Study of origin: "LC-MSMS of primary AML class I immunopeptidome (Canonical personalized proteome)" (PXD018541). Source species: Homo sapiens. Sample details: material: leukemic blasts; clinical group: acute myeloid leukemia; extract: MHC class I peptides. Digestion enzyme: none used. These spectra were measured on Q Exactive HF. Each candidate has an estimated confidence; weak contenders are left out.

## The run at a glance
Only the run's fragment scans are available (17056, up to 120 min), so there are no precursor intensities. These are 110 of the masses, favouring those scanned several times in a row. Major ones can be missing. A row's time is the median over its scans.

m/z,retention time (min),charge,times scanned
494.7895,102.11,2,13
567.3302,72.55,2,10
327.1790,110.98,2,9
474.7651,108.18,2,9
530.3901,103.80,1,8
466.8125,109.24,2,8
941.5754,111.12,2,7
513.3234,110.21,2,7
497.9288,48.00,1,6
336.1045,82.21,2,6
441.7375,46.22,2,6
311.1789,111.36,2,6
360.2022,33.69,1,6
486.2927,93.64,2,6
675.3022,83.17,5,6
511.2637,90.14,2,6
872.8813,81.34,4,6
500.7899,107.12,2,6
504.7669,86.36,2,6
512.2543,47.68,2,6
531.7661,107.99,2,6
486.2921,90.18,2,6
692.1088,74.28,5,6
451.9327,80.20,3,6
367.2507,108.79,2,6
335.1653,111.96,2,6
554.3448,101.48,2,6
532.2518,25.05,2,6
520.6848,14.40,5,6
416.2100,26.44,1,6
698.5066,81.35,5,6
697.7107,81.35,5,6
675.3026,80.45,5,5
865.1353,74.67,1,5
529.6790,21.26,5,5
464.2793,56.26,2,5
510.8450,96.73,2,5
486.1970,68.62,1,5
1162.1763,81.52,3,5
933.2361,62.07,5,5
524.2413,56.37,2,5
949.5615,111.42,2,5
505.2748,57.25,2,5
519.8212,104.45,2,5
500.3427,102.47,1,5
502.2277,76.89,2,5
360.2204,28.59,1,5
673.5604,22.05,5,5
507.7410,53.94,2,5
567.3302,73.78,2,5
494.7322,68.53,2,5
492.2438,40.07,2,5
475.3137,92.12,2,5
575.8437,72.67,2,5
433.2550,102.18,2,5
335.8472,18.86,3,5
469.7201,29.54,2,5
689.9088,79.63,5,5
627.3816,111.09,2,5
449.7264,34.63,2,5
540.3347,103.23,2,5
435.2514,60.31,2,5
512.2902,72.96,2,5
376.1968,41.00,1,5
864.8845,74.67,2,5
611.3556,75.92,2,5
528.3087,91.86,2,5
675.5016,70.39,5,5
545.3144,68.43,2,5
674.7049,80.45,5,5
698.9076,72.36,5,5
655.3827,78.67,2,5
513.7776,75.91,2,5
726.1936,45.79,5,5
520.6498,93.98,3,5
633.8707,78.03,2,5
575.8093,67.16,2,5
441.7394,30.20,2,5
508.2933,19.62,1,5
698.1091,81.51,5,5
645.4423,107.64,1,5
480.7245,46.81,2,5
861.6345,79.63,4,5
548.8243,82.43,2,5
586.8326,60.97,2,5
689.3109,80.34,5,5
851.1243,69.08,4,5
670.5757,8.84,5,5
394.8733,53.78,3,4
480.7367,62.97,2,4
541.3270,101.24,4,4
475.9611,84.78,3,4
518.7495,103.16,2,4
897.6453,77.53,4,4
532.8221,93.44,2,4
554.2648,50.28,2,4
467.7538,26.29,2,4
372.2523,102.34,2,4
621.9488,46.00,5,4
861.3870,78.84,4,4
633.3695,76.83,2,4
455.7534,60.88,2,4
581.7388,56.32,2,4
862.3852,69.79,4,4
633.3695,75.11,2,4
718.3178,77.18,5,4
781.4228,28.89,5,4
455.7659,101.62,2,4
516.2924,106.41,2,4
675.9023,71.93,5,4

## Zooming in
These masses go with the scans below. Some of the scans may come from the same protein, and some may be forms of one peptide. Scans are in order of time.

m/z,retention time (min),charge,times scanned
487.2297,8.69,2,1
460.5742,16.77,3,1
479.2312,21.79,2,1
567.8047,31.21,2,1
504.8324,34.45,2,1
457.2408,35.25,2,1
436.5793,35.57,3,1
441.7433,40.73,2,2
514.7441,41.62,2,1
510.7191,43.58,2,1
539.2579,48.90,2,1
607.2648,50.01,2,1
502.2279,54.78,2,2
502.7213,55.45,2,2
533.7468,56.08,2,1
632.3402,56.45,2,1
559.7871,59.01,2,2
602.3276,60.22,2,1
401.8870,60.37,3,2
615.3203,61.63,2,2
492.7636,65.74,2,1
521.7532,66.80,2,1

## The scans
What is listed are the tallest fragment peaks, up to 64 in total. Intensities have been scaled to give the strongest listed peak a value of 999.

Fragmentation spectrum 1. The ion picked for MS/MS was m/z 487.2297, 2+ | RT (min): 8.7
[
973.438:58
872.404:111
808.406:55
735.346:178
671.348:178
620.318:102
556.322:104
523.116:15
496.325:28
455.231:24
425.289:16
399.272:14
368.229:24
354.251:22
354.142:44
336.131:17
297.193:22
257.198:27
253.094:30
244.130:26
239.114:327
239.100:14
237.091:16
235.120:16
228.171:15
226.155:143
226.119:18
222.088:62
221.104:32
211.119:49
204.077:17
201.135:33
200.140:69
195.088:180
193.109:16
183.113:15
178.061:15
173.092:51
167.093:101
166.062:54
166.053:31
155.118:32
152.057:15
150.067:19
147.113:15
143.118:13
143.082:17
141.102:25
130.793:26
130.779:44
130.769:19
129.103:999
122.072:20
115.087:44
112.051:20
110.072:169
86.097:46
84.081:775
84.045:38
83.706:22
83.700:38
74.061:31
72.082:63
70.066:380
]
What each peak is: {"y1 +M(+15.99)": 166.053, "y2 +A": 237.091, "y6": 620.318, "y7 +D": 735.346, "y8 +H": 872.404, "b2 +TH": 239.114, "b3 +D": 354.142, "b8": 808.406, "y2-CH4SO": 173.092, "y6-CH4SO": 556.322, "y7-CH4SO": 671.348, "b2-H2O": 221.104, "b3-H2O": 336.131, "a1": 74.061, "a2": 211.119, "parent-CH4SO(2+)": 455.231, "imm V": 72.082, "imm H": 110.072}
ID: THDGARVAM(+15.99) [near certain, 99%]
Source protein: Pumilio homolog 3 (PUM3, Q15397)

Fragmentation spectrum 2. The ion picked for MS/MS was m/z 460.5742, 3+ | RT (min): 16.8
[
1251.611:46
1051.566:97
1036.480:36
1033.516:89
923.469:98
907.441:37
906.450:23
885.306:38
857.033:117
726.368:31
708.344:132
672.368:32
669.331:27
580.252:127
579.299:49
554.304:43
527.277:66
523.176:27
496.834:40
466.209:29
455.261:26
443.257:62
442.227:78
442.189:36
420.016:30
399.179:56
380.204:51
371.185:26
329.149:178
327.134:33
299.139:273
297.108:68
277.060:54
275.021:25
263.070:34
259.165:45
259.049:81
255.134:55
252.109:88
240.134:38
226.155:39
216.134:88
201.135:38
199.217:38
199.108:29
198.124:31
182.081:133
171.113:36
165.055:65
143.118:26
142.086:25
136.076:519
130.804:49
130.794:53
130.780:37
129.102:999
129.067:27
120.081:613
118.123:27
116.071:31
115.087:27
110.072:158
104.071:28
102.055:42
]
What each peak is: {"y1 +Y": 182.081, "y2 +F": 329.149, "y3 +H": 466.209, "y5 +GG": 580.252, "y6 +K": 708.344, "y8 +AQ": 907.441, "y9 +E": 1036.480, "y11 +SK": 1251.611, "b2 +KS": 216.134, "b6": 672.368, "b10": 1051.566, "b2-H2O": 198.124, "b2-NH3": 199.108, "b4-H2O": 455.261, "b5-NH3": 527.277, "int GGH": 252.109, "int KGGH": 380.204, "int GGHF": 399.179, "imm E": 102.055, "imm H": 110.072, "imm F": 120.081, "imm Y": 136.076}
ID: KSKEAQKGGHFY [near certain, 99%]
Source protein: DNA mismatch repair protein Msh6 (MSH6, P52701)

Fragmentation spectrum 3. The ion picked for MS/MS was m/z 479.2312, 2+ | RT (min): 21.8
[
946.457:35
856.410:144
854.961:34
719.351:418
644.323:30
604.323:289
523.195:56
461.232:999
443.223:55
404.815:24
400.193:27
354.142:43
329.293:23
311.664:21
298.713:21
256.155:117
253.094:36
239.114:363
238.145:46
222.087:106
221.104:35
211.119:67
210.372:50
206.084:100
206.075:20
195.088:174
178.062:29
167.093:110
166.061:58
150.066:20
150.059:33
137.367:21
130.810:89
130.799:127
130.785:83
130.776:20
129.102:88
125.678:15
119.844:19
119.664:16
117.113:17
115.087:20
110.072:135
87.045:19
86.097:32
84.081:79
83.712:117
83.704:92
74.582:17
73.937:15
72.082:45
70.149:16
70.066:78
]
Relative to scan 1, this peptide measures about 16.00 Da lighter. The peaks in common include scan 1's b2 and b3. Moved by the same mass: that scan's y1 to 150.059, y6 to 604.323, y7 to 719.351, y8 to 856.410.
What each peak is: {"y1 +M": 150.059, "y6": 604.323, "y7 +D": 719.351, "y8 +H": 856.410, "b2 +TH": 239.114, "b3 +D": 354.142, "b4(2+) +G": 206.084, "b2-H2O": 221.104, "a2": 211.119, "int DGAR": 400.193, "imm V": 72.082, "imm H": 110.072}
ID: THDGARVAM [near certain, 99%]
Source protein: Pumilio homolog 3 (PUM3, Q15397)

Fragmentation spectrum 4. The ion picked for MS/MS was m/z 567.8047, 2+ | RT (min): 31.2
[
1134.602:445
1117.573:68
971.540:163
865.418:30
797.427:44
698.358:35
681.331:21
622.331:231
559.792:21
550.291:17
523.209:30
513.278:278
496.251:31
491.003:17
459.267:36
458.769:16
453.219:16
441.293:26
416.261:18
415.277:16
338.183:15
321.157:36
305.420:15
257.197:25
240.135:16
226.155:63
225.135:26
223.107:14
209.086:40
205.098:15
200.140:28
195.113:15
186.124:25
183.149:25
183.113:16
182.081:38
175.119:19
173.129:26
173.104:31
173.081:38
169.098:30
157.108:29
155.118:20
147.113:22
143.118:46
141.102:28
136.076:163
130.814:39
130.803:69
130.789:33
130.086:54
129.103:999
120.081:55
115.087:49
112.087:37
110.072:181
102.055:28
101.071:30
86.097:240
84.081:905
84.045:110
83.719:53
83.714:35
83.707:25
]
What each peak is: {"y1 +Y": 182.081, "y2 +R": 338.183, "y5 +QGV": 622.331, "y7 +QD": 865.418, "b4": 513.278, "b6 +QG": 698.358, "b7 +V": 797.427, "y2-NH3": 321.157, "b4-NH3": 496.251, "b6-NH3": 681.331, "parent": 1134.602, "imm Q-NH3": 84.045, "imm L/I": 86.097, "imm Q": 101.071, "imm R-NH3": 112.087, "imm Y": 136.076}
ID: RIQDQGVRY [near certain, 99%]
Source protein: Zinc finger protein ZPR1 (ZPR1, O75312)

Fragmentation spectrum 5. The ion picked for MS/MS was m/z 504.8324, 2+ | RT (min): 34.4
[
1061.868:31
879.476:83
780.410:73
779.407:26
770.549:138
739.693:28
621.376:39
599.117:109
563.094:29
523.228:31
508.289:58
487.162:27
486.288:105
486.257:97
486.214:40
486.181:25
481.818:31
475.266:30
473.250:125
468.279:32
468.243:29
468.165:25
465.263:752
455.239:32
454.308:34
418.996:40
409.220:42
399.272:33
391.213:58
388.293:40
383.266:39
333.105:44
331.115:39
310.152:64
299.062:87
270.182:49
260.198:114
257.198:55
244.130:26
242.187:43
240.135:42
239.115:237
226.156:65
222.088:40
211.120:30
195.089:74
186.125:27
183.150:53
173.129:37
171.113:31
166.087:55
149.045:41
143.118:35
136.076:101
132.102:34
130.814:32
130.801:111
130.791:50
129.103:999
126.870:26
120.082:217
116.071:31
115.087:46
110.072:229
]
What each peak is: {"y1 +L": 132.102, "y2 +K": 260.198, "y3 +K": 388.293, "y7": 770.549, "y8(2+) +H": 454.308, "b2 +TH": 239.115, "b3 +A": 310.152, "b4 +V": 409.220, "b5 +V": 508.289, "b6 +I": 621.376, "y2-H2O": 242.187, "b4-H2O": 391.213, "a2": 211.120, "int AVV": 270.182, "int AVVI": 383.266, "imm H": 110.072}
ID: THAVVIKKL [near certain, 99%]
Source protein: Eukaryotic translation initiation factor 3 subunit C-like protein (EIF3CL, B5ME19) (or a close relative)

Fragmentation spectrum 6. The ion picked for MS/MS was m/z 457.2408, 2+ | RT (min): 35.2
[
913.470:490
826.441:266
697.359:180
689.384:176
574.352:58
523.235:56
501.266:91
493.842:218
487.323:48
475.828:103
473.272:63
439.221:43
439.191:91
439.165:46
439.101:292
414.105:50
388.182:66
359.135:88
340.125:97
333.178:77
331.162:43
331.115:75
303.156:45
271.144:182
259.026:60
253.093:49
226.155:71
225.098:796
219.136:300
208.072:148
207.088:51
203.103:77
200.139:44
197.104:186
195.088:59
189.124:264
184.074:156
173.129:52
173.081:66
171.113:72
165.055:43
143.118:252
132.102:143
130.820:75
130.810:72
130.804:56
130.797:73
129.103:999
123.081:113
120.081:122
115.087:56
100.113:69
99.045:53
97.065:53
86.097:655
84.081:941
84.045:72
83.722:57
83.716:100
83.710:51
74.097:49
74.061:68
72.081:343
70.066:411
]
What each peak is: {"y1 +L": 132.102, "y2 +G": 189.124, "y5 +KGI": 487.323, "y6 +S": 574.352, "y7 +D": 689.384, "y8 +H": 826.441, "b2 +SH": 225.098, "b3 +D": 340.125, "y2-H2O": 171.113, "b2-H2O": 207.088, "a2": 197.104, "parent": 913.470, "int DSK": 331.162, "int DSKG": 388.182, "imm K-NH3": 84.081, "imm L/I": 86.097}
ID: SHDSKGIGL [near certain, 99%]
Source protein: Trimethylguanosine synthase (TGS1, Q96RS0)

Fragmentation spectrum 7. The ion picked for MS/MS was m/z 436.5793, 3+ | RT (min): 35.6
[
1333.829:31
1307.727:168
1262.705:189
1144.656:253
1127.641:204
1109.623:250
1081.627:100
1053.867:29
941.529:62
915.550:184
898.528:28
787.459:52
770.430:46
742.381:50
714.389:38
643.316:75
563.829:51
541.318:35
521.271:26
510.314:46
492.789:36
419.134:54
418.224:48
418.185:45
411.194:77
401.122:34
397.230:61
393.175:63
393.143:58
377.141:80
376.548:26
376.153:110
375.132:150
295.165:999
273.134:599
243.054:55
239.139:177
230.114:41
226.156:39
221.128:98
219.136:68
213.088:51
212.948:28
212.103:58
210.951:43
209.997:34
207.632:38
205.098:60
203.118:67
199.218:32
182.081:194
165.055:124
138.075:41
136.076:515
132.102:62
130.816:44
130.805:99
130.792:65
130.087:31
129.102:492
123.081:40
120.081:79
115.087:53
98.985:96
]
What each peak is: {"y1 +Y": 182.081, "y3 +PN": 393.175, "y4 +K": 521.271, "b3(2+) +RTR": 207.632, "b6 +IPY": 787.459, "b7 +K": 915.550, "b9(2+) +PN": 563.829, "y3-NH3": 376.153, "b3-NH3": 397.230, "b4-NH3": 510.314, "b6-NH3": 770.430, "b7-NH3": 898.528, "b9-NH3": 1109.623, "parent": 1307.727, "imm Y": 136.076}
ID: RTRIPYKPNY [very likely, 90%]
Source protein: Oxysterol-binding protein 1 (OSBP, P22059)

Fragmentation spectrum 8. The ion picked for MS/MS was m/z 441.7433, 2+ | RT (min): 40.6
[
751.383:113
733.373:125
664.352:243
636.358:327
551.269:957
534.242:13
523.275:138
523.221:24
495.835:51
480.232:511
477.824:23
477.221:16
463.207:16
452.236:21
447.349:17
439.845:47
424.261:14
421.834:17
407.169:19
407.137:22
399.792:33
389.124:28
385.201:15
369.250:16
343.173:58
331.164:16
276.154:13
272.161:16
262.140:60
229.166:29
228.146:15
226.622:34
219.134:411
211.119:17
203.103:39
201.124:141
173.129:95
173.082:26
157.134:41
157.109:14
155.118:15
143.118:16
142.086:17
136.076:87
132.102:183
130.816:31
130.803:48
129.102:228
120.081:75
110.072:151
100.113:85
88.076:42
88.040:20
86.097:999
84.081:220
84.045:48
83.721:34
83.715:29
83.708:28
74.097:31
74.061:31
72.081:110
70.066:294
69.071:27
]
What each peak is: {"y1 +L": 132.102, "y2 +S": 219.134, "b2 +AR": 228.146, "b3 +D": 343.173, "b4 +H": 480.232, "b5 +A": 551.269, "b6 +I": 664.352, "b7 +S": 751.383, "y2-H2O": 201.124, "b2-NH3": 211.119, "b4-NH3": 463.207, "b5-NH3": 534.242, "b7-H2O": 733.373, "a4": 452.236, "a5": 523.275, "a6": 636.358, "int AIS": 272.161, "imm L/I": 86.097, "imm D": 88.040, "imm H": 110.072}
ID: ARDHAISL [near certain, 98%]
Source protein: Protein PRRC2C (PRRC2C, Q9Y520)

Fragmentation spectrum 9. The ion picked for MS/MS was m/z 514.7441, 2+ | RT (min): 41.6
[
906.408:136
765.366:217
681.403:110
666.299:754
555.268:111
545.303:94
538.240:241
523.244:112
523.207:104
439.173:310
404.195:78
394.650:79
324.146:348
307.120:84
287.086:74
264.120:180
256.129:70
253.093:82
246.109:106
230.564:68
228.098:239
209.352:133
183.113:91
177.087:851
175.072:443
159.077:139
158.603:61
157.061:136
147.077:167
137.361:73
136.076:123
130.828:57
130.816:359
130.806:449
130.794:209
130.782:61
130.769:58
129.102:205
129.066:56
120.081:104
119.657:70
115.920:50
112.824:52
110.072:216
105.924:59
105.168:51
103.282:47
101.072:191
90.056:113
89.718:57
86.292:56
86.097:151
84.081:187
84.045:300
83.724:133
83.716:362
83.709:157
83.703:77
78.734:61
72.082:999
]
What each peak is: {"y1 +A": 90.056, "y2 +S": 177.087, "y3 +S": 264.120, "b2 +WH": 324.146, "b3 +D": 439.173, "b4 +V": 538.240, "b5 +Q": 666.299, "b6 +V": 765.366, "y2-H2O": 159.077, "y3-H2O": 246.109, "int SS-CO": 147.077, "int SS-H2O": 157.061, "int SS": 175.072, "int HD": 253.093, "imm V": 72.082, "imm Q-NH3": 84.045, "imm Q": 101.072, "imm H": 110.072}
ID: WHDVQVSSA [near certain, 99%]
Source protein: Tumor protein D54 (TPD52L2, O43399)

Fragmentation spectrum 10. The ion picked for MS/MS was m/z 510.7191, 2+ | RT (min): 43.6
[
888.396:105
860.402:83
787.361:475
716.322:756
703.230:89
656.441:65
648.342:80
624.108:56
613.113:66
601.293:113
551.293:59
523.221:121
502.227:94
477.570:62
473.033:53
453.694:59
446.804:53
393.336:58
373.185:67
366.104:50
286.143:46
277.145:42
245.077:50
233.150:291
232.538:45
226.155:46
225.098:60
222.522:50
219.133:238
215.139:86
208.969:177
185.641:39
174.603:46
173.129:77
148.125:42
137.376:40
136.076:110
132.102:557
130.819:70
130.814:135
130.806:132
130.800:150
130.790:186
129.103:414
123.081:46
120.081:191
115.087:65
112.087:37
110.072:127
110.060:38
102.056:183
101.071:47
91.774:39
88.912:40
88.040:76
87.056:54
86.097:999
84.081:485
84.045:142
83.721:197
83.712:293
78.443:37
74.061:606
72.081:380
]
What each peak is: {"y1 +L": 132.102, "y2 +S": 219.133, "b2 +SH": 225.098, "b6": 703.230, "imm V": 72.081, "imm E-H2O": 84.045, "imm L/I": 86.097, "imm D": 88.040, "imm E": 102.056, "imm H": 110.072}
ID: SHSM(+15.99)DEVSL [very likely, 90%]
Source protein: Spermine oxidase (SMOX, Q9NWM0)
Another precursor seems to contribute: TRDEVDATL, 2+, precursor 510.25. Ions: y2 233.150, b3 373.185, b4 502.227, b5 601.293, b6 716.322, b7 787.361

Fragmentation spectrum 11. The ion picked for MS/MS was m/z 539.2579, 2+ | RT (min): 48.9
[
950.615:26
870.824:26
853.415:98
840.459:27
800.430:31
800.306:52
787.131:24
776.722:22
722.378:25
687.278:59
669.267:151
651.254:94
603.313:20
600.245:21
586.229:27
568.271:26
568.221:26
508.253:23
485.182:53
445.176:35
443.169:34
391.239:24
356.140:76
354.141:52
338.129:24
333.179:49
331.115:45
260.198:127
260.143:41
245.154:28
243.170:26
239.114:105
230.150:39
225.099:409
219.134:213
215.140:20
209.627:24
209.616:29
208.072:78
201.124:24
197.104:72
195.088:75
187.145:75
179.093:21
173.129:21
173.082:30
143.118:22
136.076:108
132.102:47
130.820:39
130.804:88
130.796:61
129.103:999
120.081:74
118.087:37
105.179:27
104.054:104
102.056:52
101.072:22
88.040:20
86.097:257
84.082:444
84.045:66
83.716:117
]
What each peak is: {"y1 +L": 132.102, "y2 +K": 260.198, "y3 +M": 391.239, "y6 +ETT": 722.378, "y7 +M": 853.415, "b2 +SH": 225.099, "b3 +M": 356.140, "b4 +E": 485.182, "b5 +T": 586.229, "b6 +T": 687.278, "y2-NH3": 243.170, "b3-H2O": 338.129, "b5-H2O": 568.221, "b6-H2O": 669.267, "b7-H2O": 800.306, "a2": 197.104, "imm E-H2O": 84.045, "imm K-NH3": 84.082, "imm L/I": 86.097, "imm E": 102.056, "imm M": 104.054}
ID: SHMETTMKL [near certain, 99%]
Source protein: THO complex subunit 5 (THOC5, Q13769)

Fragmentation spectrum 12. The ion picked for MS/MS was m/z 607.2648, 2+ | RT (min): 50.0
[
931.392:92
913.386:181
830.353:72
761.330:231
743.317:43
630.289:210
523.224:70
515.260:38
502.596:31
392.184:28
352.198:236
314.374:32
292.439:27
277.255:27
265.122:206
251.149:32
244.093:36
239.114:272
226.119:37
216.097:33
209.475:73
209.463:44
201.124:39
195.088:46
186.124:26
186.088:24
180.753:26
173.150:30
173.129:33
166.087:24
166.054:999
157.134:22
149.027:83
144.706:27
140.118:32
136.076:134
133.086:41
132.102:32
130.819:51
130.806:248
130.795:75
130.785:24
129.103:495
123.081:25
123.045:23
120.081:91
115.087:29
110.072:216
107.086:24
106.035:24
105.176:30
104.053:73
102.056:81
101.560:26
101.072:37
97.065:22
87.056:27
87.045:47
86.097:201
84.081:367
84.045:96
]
What each peak is: {"y1 +M(+15.99)": 166.054, "y2 +V": 265.122, "b2 +TH": 239.114, "b3 +I": 352.198, "b4 +Y": 515.260, "b5 +D": 630.289, "b6 +M": 761.330, "y1-CH4SO": 102.056, "y2-CH4SO": 201.124, "b6-H2O": 743.317, "b7-H2O": 830.353, "b8-H2O": 931.392, "int HI": 251.149, "int IYD": 392.184, "int IYDM": 523.224, "imm L/I": 86.097, "imm M": 104.053, "imm H": 110.072, "imm Y": 136.076}
ID: THIYDMSTVM(+15.99) [near certain, 99%]
Source protein: Splicing factor 3B subunit 2 (SF3B2, Q13435)

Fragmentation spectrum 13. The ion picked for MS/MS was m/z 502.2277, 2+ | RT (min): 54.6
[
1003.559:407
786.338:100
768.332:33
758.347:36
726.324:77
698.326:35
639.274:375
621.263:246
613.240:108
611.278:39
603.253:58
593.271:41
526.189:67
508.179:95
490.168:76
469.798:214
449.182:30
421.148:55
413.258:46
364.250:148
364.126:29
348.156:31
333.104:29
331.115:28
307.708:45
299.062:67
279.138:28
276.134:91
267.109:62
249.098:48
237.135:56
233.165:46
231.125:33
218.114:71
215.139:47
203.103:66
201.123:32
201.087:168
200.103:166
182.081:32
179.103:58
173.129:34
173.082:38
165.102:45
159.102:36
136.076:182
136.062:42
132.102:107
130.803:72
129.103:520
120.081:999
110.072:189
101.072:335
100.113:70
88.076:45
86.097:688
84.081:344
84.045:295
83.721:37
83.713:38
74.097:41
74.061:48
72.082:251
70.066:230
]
What each peak is: {"y2 +QA": 218.114, "b2 +EH": 267.109, "b5 +DGS": 526.189, "b6 +L": 639.274, "b7 +F": 786.338, "y2-H2O": 200.103, "y2-NH3": 201.087, "y3-NH3": 348.156, "b2-H2O": 249.098, "b3-H2O": 364.126, "b4-H2O": 421.148, "b5-H2O": 508.179, "b6-H2O": 621.263, "b7-H2O": 768.332, "a6": 611.278, "a7": 758.347, "int SL-CO": 173.129, "int SL": 201.123, "int FQ": 276.134, "imm E-H2O": 84.045, "imm L/I": 86.097, "imm Q": 101.072, "imm H": 110.072, "imm F": 120.081}
ID: EHDGSLFQA [near certain, 99%]
Source protein: Hypoxia-inducible factor 1-alpha (HIF1A, Q16665)

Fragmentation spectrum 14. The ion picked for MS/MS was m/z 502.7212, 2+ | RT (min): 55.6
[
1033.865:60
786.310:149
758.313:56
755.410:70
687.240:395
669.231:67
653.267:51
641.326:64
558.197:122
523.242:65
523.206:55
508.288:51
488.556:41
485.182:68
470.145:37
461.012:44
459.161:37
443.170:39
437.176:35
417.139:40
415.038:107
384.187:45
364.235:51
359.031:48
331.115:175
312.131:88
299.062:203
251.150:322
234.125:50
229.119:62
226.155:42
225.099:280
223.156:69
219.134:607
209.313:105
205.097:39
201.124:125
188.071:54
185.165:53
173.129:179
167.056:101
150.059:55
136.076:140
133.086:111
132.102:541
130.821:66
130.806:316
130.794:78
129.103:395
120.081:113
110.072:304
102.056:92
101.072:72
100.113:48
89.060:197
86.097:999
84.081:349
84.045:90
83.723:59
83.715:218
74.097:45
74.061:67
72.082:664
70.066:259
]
Relative to scan 10, this peptide measures about 16.00 Da lighter. Recurring here: scan 10's b2, y1 and y2. Shifted by that mass: that scan's b6 to 687.240.
What each peak is: {"y1 +L": 132.102, "y2 +S": 219.134, "b2 +SH": 225.099, "b3 +S": 312.131, "b4 +M": 443.170, "b5 +D": 558.197, "b6 +E": 687.240, "b7 +V": 786.310, "b8(2+) +S": 437.176, "y2-H2O": 201.124, "b6-H2O": 669.231, "a7": 758.313, "int EV": 229.119, "imm V": 72.082, "imm E-H2O": 84.045, "imm L/I": 86.097, "imm E": 102.056, "imm H": 110.072}
ID: SHSMDEVSL [near certain, 99%]
Source protein: Spermine oxidase (SMOX, Q9NWM0)

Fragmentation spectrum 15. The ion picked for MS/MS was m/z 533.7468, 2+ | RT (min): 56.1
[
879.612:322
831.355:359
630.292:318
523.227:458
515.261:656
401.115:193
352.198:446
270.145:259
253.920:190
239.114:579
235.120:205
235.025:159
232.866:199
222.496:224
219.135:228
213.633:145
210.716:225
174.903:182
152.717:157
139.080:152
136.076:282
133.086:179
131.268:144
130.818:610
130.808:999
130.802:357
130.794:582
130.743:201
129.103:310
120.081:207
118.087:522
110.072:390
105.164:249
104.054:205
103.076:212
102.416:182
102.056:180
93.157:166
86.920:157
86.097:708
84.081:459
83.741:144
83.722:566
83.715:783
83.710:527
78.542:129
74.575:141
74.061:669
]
Against scan 12, this peptide measures about 147.04 Da lighter. Recurring here: scan 12's b2, b3, b4 and b5. Shifted by that mass: that scan's y2 to 118.087 (y1 here).
What each peak is: {"y1 +V": 118.087, "y2 +T": 219.135, "b2 +TH": 239.114, "b3 +I": 352.198, "b4 +Y": 515.261, "b5 +D": 630.292, "a1": 74.061, "int IYDM": 523.227, "imm L/I": 86.097, "imm M": 104.054, "imm H": 110.072, "imm Y": 136.076}
ID: THIYDMSTV [near certain, 99%]
Source protein: Splicing factor 3B subunit 2 (SF3B2, Q13435)

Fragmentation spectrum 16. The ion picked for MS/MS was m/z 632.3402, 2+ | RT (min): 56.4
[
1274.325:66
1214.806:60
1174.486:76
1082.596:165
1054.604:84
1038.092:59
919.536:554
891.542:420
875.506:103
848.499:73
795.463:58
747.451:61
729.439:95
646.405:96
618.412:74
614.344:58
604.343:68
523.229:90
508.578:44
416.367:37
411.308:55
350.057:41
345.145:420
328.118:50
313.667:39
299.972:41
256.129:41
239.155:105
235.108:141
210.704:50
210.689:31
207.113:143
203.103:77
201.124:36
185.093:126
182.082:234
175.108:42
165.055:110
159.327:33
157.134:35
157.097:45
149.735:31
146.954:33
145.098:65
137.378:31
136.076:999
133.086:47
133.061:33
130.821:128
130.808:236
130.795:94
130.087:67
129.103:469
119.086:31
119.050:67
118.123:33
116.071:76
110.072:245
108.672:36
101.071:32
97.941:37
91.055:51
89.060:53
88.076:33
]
What each peak is: {"y1 +Y": 182.082, "y2 +Y": 345.145, "b5": 646.405, "b6 +T": 747.451, "b7 +T": 848.499, "b8 +A": 919.536, "b9 +Y": 1082.596, "b6-H2O": 729.439, "a5": 618.412, "a8": 891.542, "a9": 1054.604, "imm Y": 136.076}
ID: RFKTITTAYY [near certain, 99%]
Source protein: Ras-related protein Rab-13 (RAB13, P51153)

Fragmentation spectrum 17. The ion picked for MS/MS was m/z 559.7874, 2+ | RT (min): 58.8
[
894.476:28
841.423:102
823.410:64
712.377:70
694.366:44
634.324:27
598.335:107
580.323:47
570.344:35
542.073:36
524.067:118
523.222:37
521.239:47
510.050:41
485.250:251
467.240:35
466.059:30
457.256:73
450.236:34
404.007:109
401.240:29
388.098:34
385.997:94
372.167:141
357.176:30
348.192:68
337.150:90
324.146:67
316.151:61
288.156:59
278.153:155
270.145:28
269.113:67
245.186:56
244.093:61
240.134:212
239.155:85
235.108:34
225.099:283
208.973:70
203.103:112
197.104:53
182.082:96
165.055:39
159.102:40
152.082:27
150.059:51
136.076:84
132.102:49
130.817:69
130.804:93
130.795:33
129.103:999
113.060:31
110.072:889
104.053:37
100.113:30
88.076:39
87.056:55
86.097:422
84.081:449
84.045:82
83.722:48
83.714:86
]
What each peak is: {"y1 +M": 150.059, "y2 +K": 278.153, "y4 +NE": 521.239, "y5 +I": 634.324, "y7 +FI": 894.476, "b2 +HS": 225.099, "b3 +F": 372.167, "b4 +I": 485.250, "b5 +I": 598.335, "b6 +N": 712.377, "b7 +E": 841.423, "b4-H2O": 467.240, "b5-H2O": 580.323, "b6-H2O": 694.366, "b7-H2O": 823.410, "a2": 197.104, "a4": 457.256, "a5": 570.344, "int SF": 235.108, "int NE": 244.093, "int SFI": 348.192, "int INE": 357.176, "imm E-H2O": 84.045, "imm K-NH3": 84.081, "imm L/I": 86.097, "imm N": 87.056, "imm M": 104.053, "imm H": 110.072}
ID: HSFIINEKM [near certain, 99%]
Source protein: Eukaryotic translation initiation factor 3 subunit C-like protein (EIF3CL, B5ME19) (or a close relative)

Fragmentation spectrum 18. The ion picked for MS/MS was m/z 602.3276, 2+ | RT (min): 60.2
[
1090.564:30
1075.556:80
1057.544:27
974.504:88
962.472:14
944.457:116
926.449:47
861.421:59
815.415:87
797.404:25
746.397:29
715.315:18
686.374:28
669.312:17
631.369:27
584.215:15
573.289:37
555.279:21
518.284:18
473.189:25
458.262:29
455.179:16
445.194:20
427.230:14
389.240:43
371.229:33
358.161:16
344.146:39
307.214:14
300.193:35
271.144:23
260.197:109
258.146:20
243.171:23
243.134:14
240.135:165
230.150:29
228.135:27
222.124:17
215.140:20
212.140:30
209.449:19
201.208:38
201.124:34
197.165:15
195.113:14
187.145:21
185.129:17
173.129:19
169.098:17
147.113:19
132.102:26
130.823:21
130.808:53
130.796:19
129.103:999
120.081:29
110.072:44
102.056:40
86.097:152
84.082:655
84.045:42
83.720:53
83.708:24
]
What each peak is: {"y1 +L": 132.102, "y2 +K": 260.197, "y3 +E": 389.240, "y4 +E": 518.284, "y5 +L": 631.369, "y6 +D": 746.397, "y7 +D": 861.421, "y8 +I": 974.504, "y9 +T": 1075.556, "b2 +KT": 230.150, "b4 +ID": 458.262, "b5 +D": 573.289, "b6 +L": 686.374, "b7 +E": 815.415, "b8 +E": 944.457, "y2-NH3": 243.171, "y3-H2O": 371.229, "y9-H2O": 1057.544, "b2-H2O": 212.140, "b5-H2O": 555.279, "b7-H2O": 797.404, "b8-H2O": 926.449, "int IDD": 344.146, "int DLE": 358.161, "int TIDD": 445.194, "int DDLE": 473.189, "imm E-H2O": 84.045, "imm K-NH3": 84.082, "imm L/I": 86.097, "imm E": 102.056}
ID: KTIDDLEEKL [near certain, 99%]
Source protein: Tropomyosin alpha-4 chain (TPM4, P67936)

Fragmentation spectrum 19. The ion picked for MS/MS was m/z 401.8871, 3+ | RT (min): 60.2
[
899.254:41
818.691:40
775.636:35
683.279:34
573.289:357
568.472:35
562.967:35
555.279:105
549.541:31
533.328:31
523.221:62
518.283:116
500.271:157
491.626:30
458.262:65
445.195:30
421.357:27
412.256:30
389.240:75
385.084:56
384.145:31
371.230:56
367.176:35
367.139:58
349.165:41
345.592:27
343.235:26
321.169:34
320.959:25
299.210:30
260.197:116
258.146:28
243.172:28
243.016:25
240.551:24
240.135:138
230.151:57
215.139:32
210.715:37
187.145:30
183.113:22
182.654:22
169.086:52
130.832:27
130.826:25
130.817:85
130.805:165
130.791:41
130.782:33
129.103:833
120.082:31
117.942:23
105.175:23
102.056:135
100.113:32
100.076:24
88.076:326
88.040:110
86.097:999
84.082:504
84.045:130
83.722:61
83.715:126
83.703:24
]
Same neutral mass as scan 18, in a different charge state and at about the same time. The peaks in common include scan 18's b2, b4, b5, y2, y3 and y4.
What each peak is: {"y2 +KL": 260.197, "y3 +E": 389.240, "y4 +E": 518.283, "b2 +KT": 230.151, "b3 +I": 343.235, "b4 +D": 458.262, "b5 +D": 573.289, "y2-NH3": 243.172, "y3-H2O": 371.230, "y4-H2O": 500.271, "b5-H2O": 555.279, "int TIDD": 445.195, "imm E-H2O": 84.045, "imm K-NH3": 84.082, "imm L/I": 86.097, "imm D": 88.040, "imm E": 102.056}
ID: KTIDDLEEKL [near certain, 99%]
Source protein: Tropomyosin alpha-4 chain (TPM4, P67936)

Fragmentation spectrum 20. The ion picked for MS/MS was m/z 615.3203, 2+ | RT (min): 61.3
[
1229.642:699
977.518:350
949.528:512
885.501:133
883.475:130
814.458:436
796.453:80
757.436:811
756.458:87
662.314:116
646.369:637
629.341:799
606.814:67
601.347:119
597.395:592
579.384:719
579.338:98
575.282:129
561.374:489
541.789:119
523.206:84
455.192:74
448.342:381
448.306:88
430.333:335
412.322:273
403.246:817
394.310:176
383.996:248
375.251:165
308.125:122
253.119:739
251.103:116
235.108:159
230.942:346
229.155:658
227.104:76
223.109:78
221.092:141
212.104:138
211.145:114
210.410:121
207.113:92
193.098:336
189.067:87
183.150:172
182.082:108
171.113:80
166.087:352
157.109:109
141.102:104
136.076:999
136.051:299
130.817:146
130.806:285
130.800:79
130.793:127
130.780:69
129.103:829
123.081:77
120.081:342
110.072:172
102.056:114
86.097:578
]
What each peak is: {"y1 +F": 166.087, "y2 +S": 253.119, "b3 +RVF": 403.246, "b5 +PE": 629.341, "b6 +K": 757.436, "b7 +G": 814.458, "b8 +Y": 977.518, "y2-H2O": 235.108, "y4-H2O": 455.192, "b7-H2O": 796.453, "a3": 375.251, "a5": 601.347, "a8": 949.528, "int GYS": 308.125, "int PEKGY": 575.282, "int PEKGYS": 662.314, "imm E": 102.056, "imm F": 120.081, "imm Y": 136.076}
ID: RVFPEKGYSF [near certain, 99%]
Source protein: Nucleolysin TIAR (TIAL1, Q01085)

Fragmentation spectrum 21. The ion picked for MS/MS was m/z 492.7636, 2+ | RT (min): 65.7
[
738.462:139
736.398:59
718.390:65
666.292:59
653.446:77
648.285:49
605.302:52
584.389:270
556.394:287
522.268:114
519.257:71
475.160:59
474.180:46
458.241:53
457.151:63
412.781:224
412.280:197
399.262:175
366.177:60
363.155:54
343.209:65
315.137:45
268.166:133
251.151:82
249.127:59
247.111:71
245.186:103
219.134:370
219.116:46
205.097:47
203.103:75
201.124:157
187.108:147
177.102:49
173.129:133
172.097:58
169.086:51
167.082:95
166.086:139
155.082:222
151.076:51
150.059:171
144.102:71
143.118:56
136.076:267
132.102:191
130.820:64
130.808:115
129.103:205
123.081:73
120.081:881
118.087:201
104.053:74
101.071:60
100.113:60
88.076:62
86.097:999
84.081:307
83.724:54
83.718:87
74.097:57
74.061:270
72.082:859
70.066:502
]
What each peak is: {"y1 +M": 150.059, "y2 +V": 249.127, "b2 +IH": 251.151, "b3 +D": 366.177, "b5 +VG": 522.268, "b7 +IT": 736.398, "b7-H2O": 718.390, "imm V": 72.082, "imm T": 74.061, "imm L/I": 86.097, "imm M": 104.053}
ID: IHDVGITVM [near certain, 98%]
Source protein: Armadillo repeat-containing X-linked protein 5 (ARMCX5, Q6P1M9)

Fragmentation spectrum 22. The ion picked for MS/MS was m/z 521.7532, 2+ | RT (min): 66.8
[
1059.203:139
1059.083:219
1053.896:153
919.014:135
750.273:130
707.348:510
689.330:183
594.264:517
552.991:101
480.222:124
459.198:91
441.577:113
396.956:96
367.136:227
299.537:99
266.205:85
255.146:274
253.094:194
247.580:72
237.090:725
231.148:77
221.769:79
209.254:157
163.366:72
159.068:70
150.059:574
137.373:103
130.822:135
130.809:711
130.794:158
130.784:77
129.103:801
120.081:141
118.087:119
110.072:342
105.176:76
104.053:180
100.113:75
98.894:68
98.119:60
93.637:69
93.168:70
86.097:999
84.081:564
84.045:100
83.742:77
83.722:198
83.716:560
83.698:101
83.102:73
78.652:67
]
What each peak is: {"y1 +M": 150.059, "y2 +S": 237.090, "b2 +DH": 253.094, "b3 +N": 367.136, "b4 +I": 480.222, "b5 +N": 594.264, "b6 +L": 707.348, "b6-H2O": 689.330, "imm L/I": 86.097, "imm M": 104.053, "imm H": 110.072}
ID: DHNINLVSM [near certain, 99%]
Source protein: Rho GTPase-activating protein 5 (ARHGAP5, Q13017)

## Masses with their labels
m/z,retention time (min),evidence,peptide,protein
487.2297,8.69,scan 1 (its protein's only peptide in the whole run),THDGARVAM(+15.99),PUM3 (rests on one peptide)
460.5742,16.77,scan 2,KSKEAQKGGHFY,MSH6
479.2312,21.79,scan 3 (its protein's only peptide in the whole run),THDGARVAM,PUM3 (rests on one peptide)
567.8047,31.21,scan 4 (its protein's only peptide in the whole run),RIQDQGVRY,ZPR1 (rests on one peptide)
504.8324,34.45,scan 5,THAVVIKKL,EIF3CL (or a close relative)
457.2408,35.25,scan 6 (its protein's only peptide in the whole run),SHDSKGIGL,TGS1 (rests on one peptide)
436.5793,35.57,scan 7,RTRIPYKPNY,OSBP
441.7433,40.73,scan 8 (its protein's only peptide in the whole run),ARDHAISL,PRRC2C (rests on one peptide)
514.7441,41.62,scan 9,WHDVQVSSA,TPD52L2
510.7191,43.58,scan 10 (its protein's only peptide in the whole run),SHSM(+15.99)DEVSL,SMOX (rests on one peptide)
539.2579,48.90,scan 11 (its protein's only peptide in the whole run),SHMETTMKL,THOC5 (rests on one peptide)
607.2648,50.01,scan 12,THIYDMSTVM(+15.99),SF3B2
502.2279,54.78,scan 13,EHDGSLFQA,HIF1A
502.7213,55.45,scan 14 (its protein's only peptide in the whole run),SHSMDEVSL,SMOX (rests on one peptide)
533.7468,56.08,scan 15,THIYDMSTV,SF3B2
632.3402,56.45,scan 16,RFKTITTAYY,RAB13
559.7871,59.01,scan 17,HSFIINEKM,EIF3CL (or a close relative)
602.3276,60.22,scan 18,KTIDDLEEKL,TPM4
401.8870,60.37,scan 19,KTIDDLEEKL,TPM4
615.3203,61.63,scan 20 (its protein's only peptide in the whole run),RVFPEKGYSF,TIAL1 (rests on one peptide)
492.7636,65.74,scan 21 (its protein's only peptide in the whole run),IHDVGITVM,ARMCX5 (rests on one peptide)
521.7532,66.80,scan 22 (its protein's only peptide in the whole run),DHNINLVSM,ARHGAP5 (rests on one peptide)

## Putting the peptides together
- Scans 5 and 17: 2 peptides of Eukaryotic translation initiation factor 3 subunit C-like protein (EIF3CL, B5ME19). These scans cover residues 326-334 and 754-762 of its 914 residues. Each could also come from a close relative.
- Scans 12 and 15: 2 peptides of Splicing factor 3B subunit 2 (SF3B2, Q13435). These scans cover residues 803-812 of its 895 residues.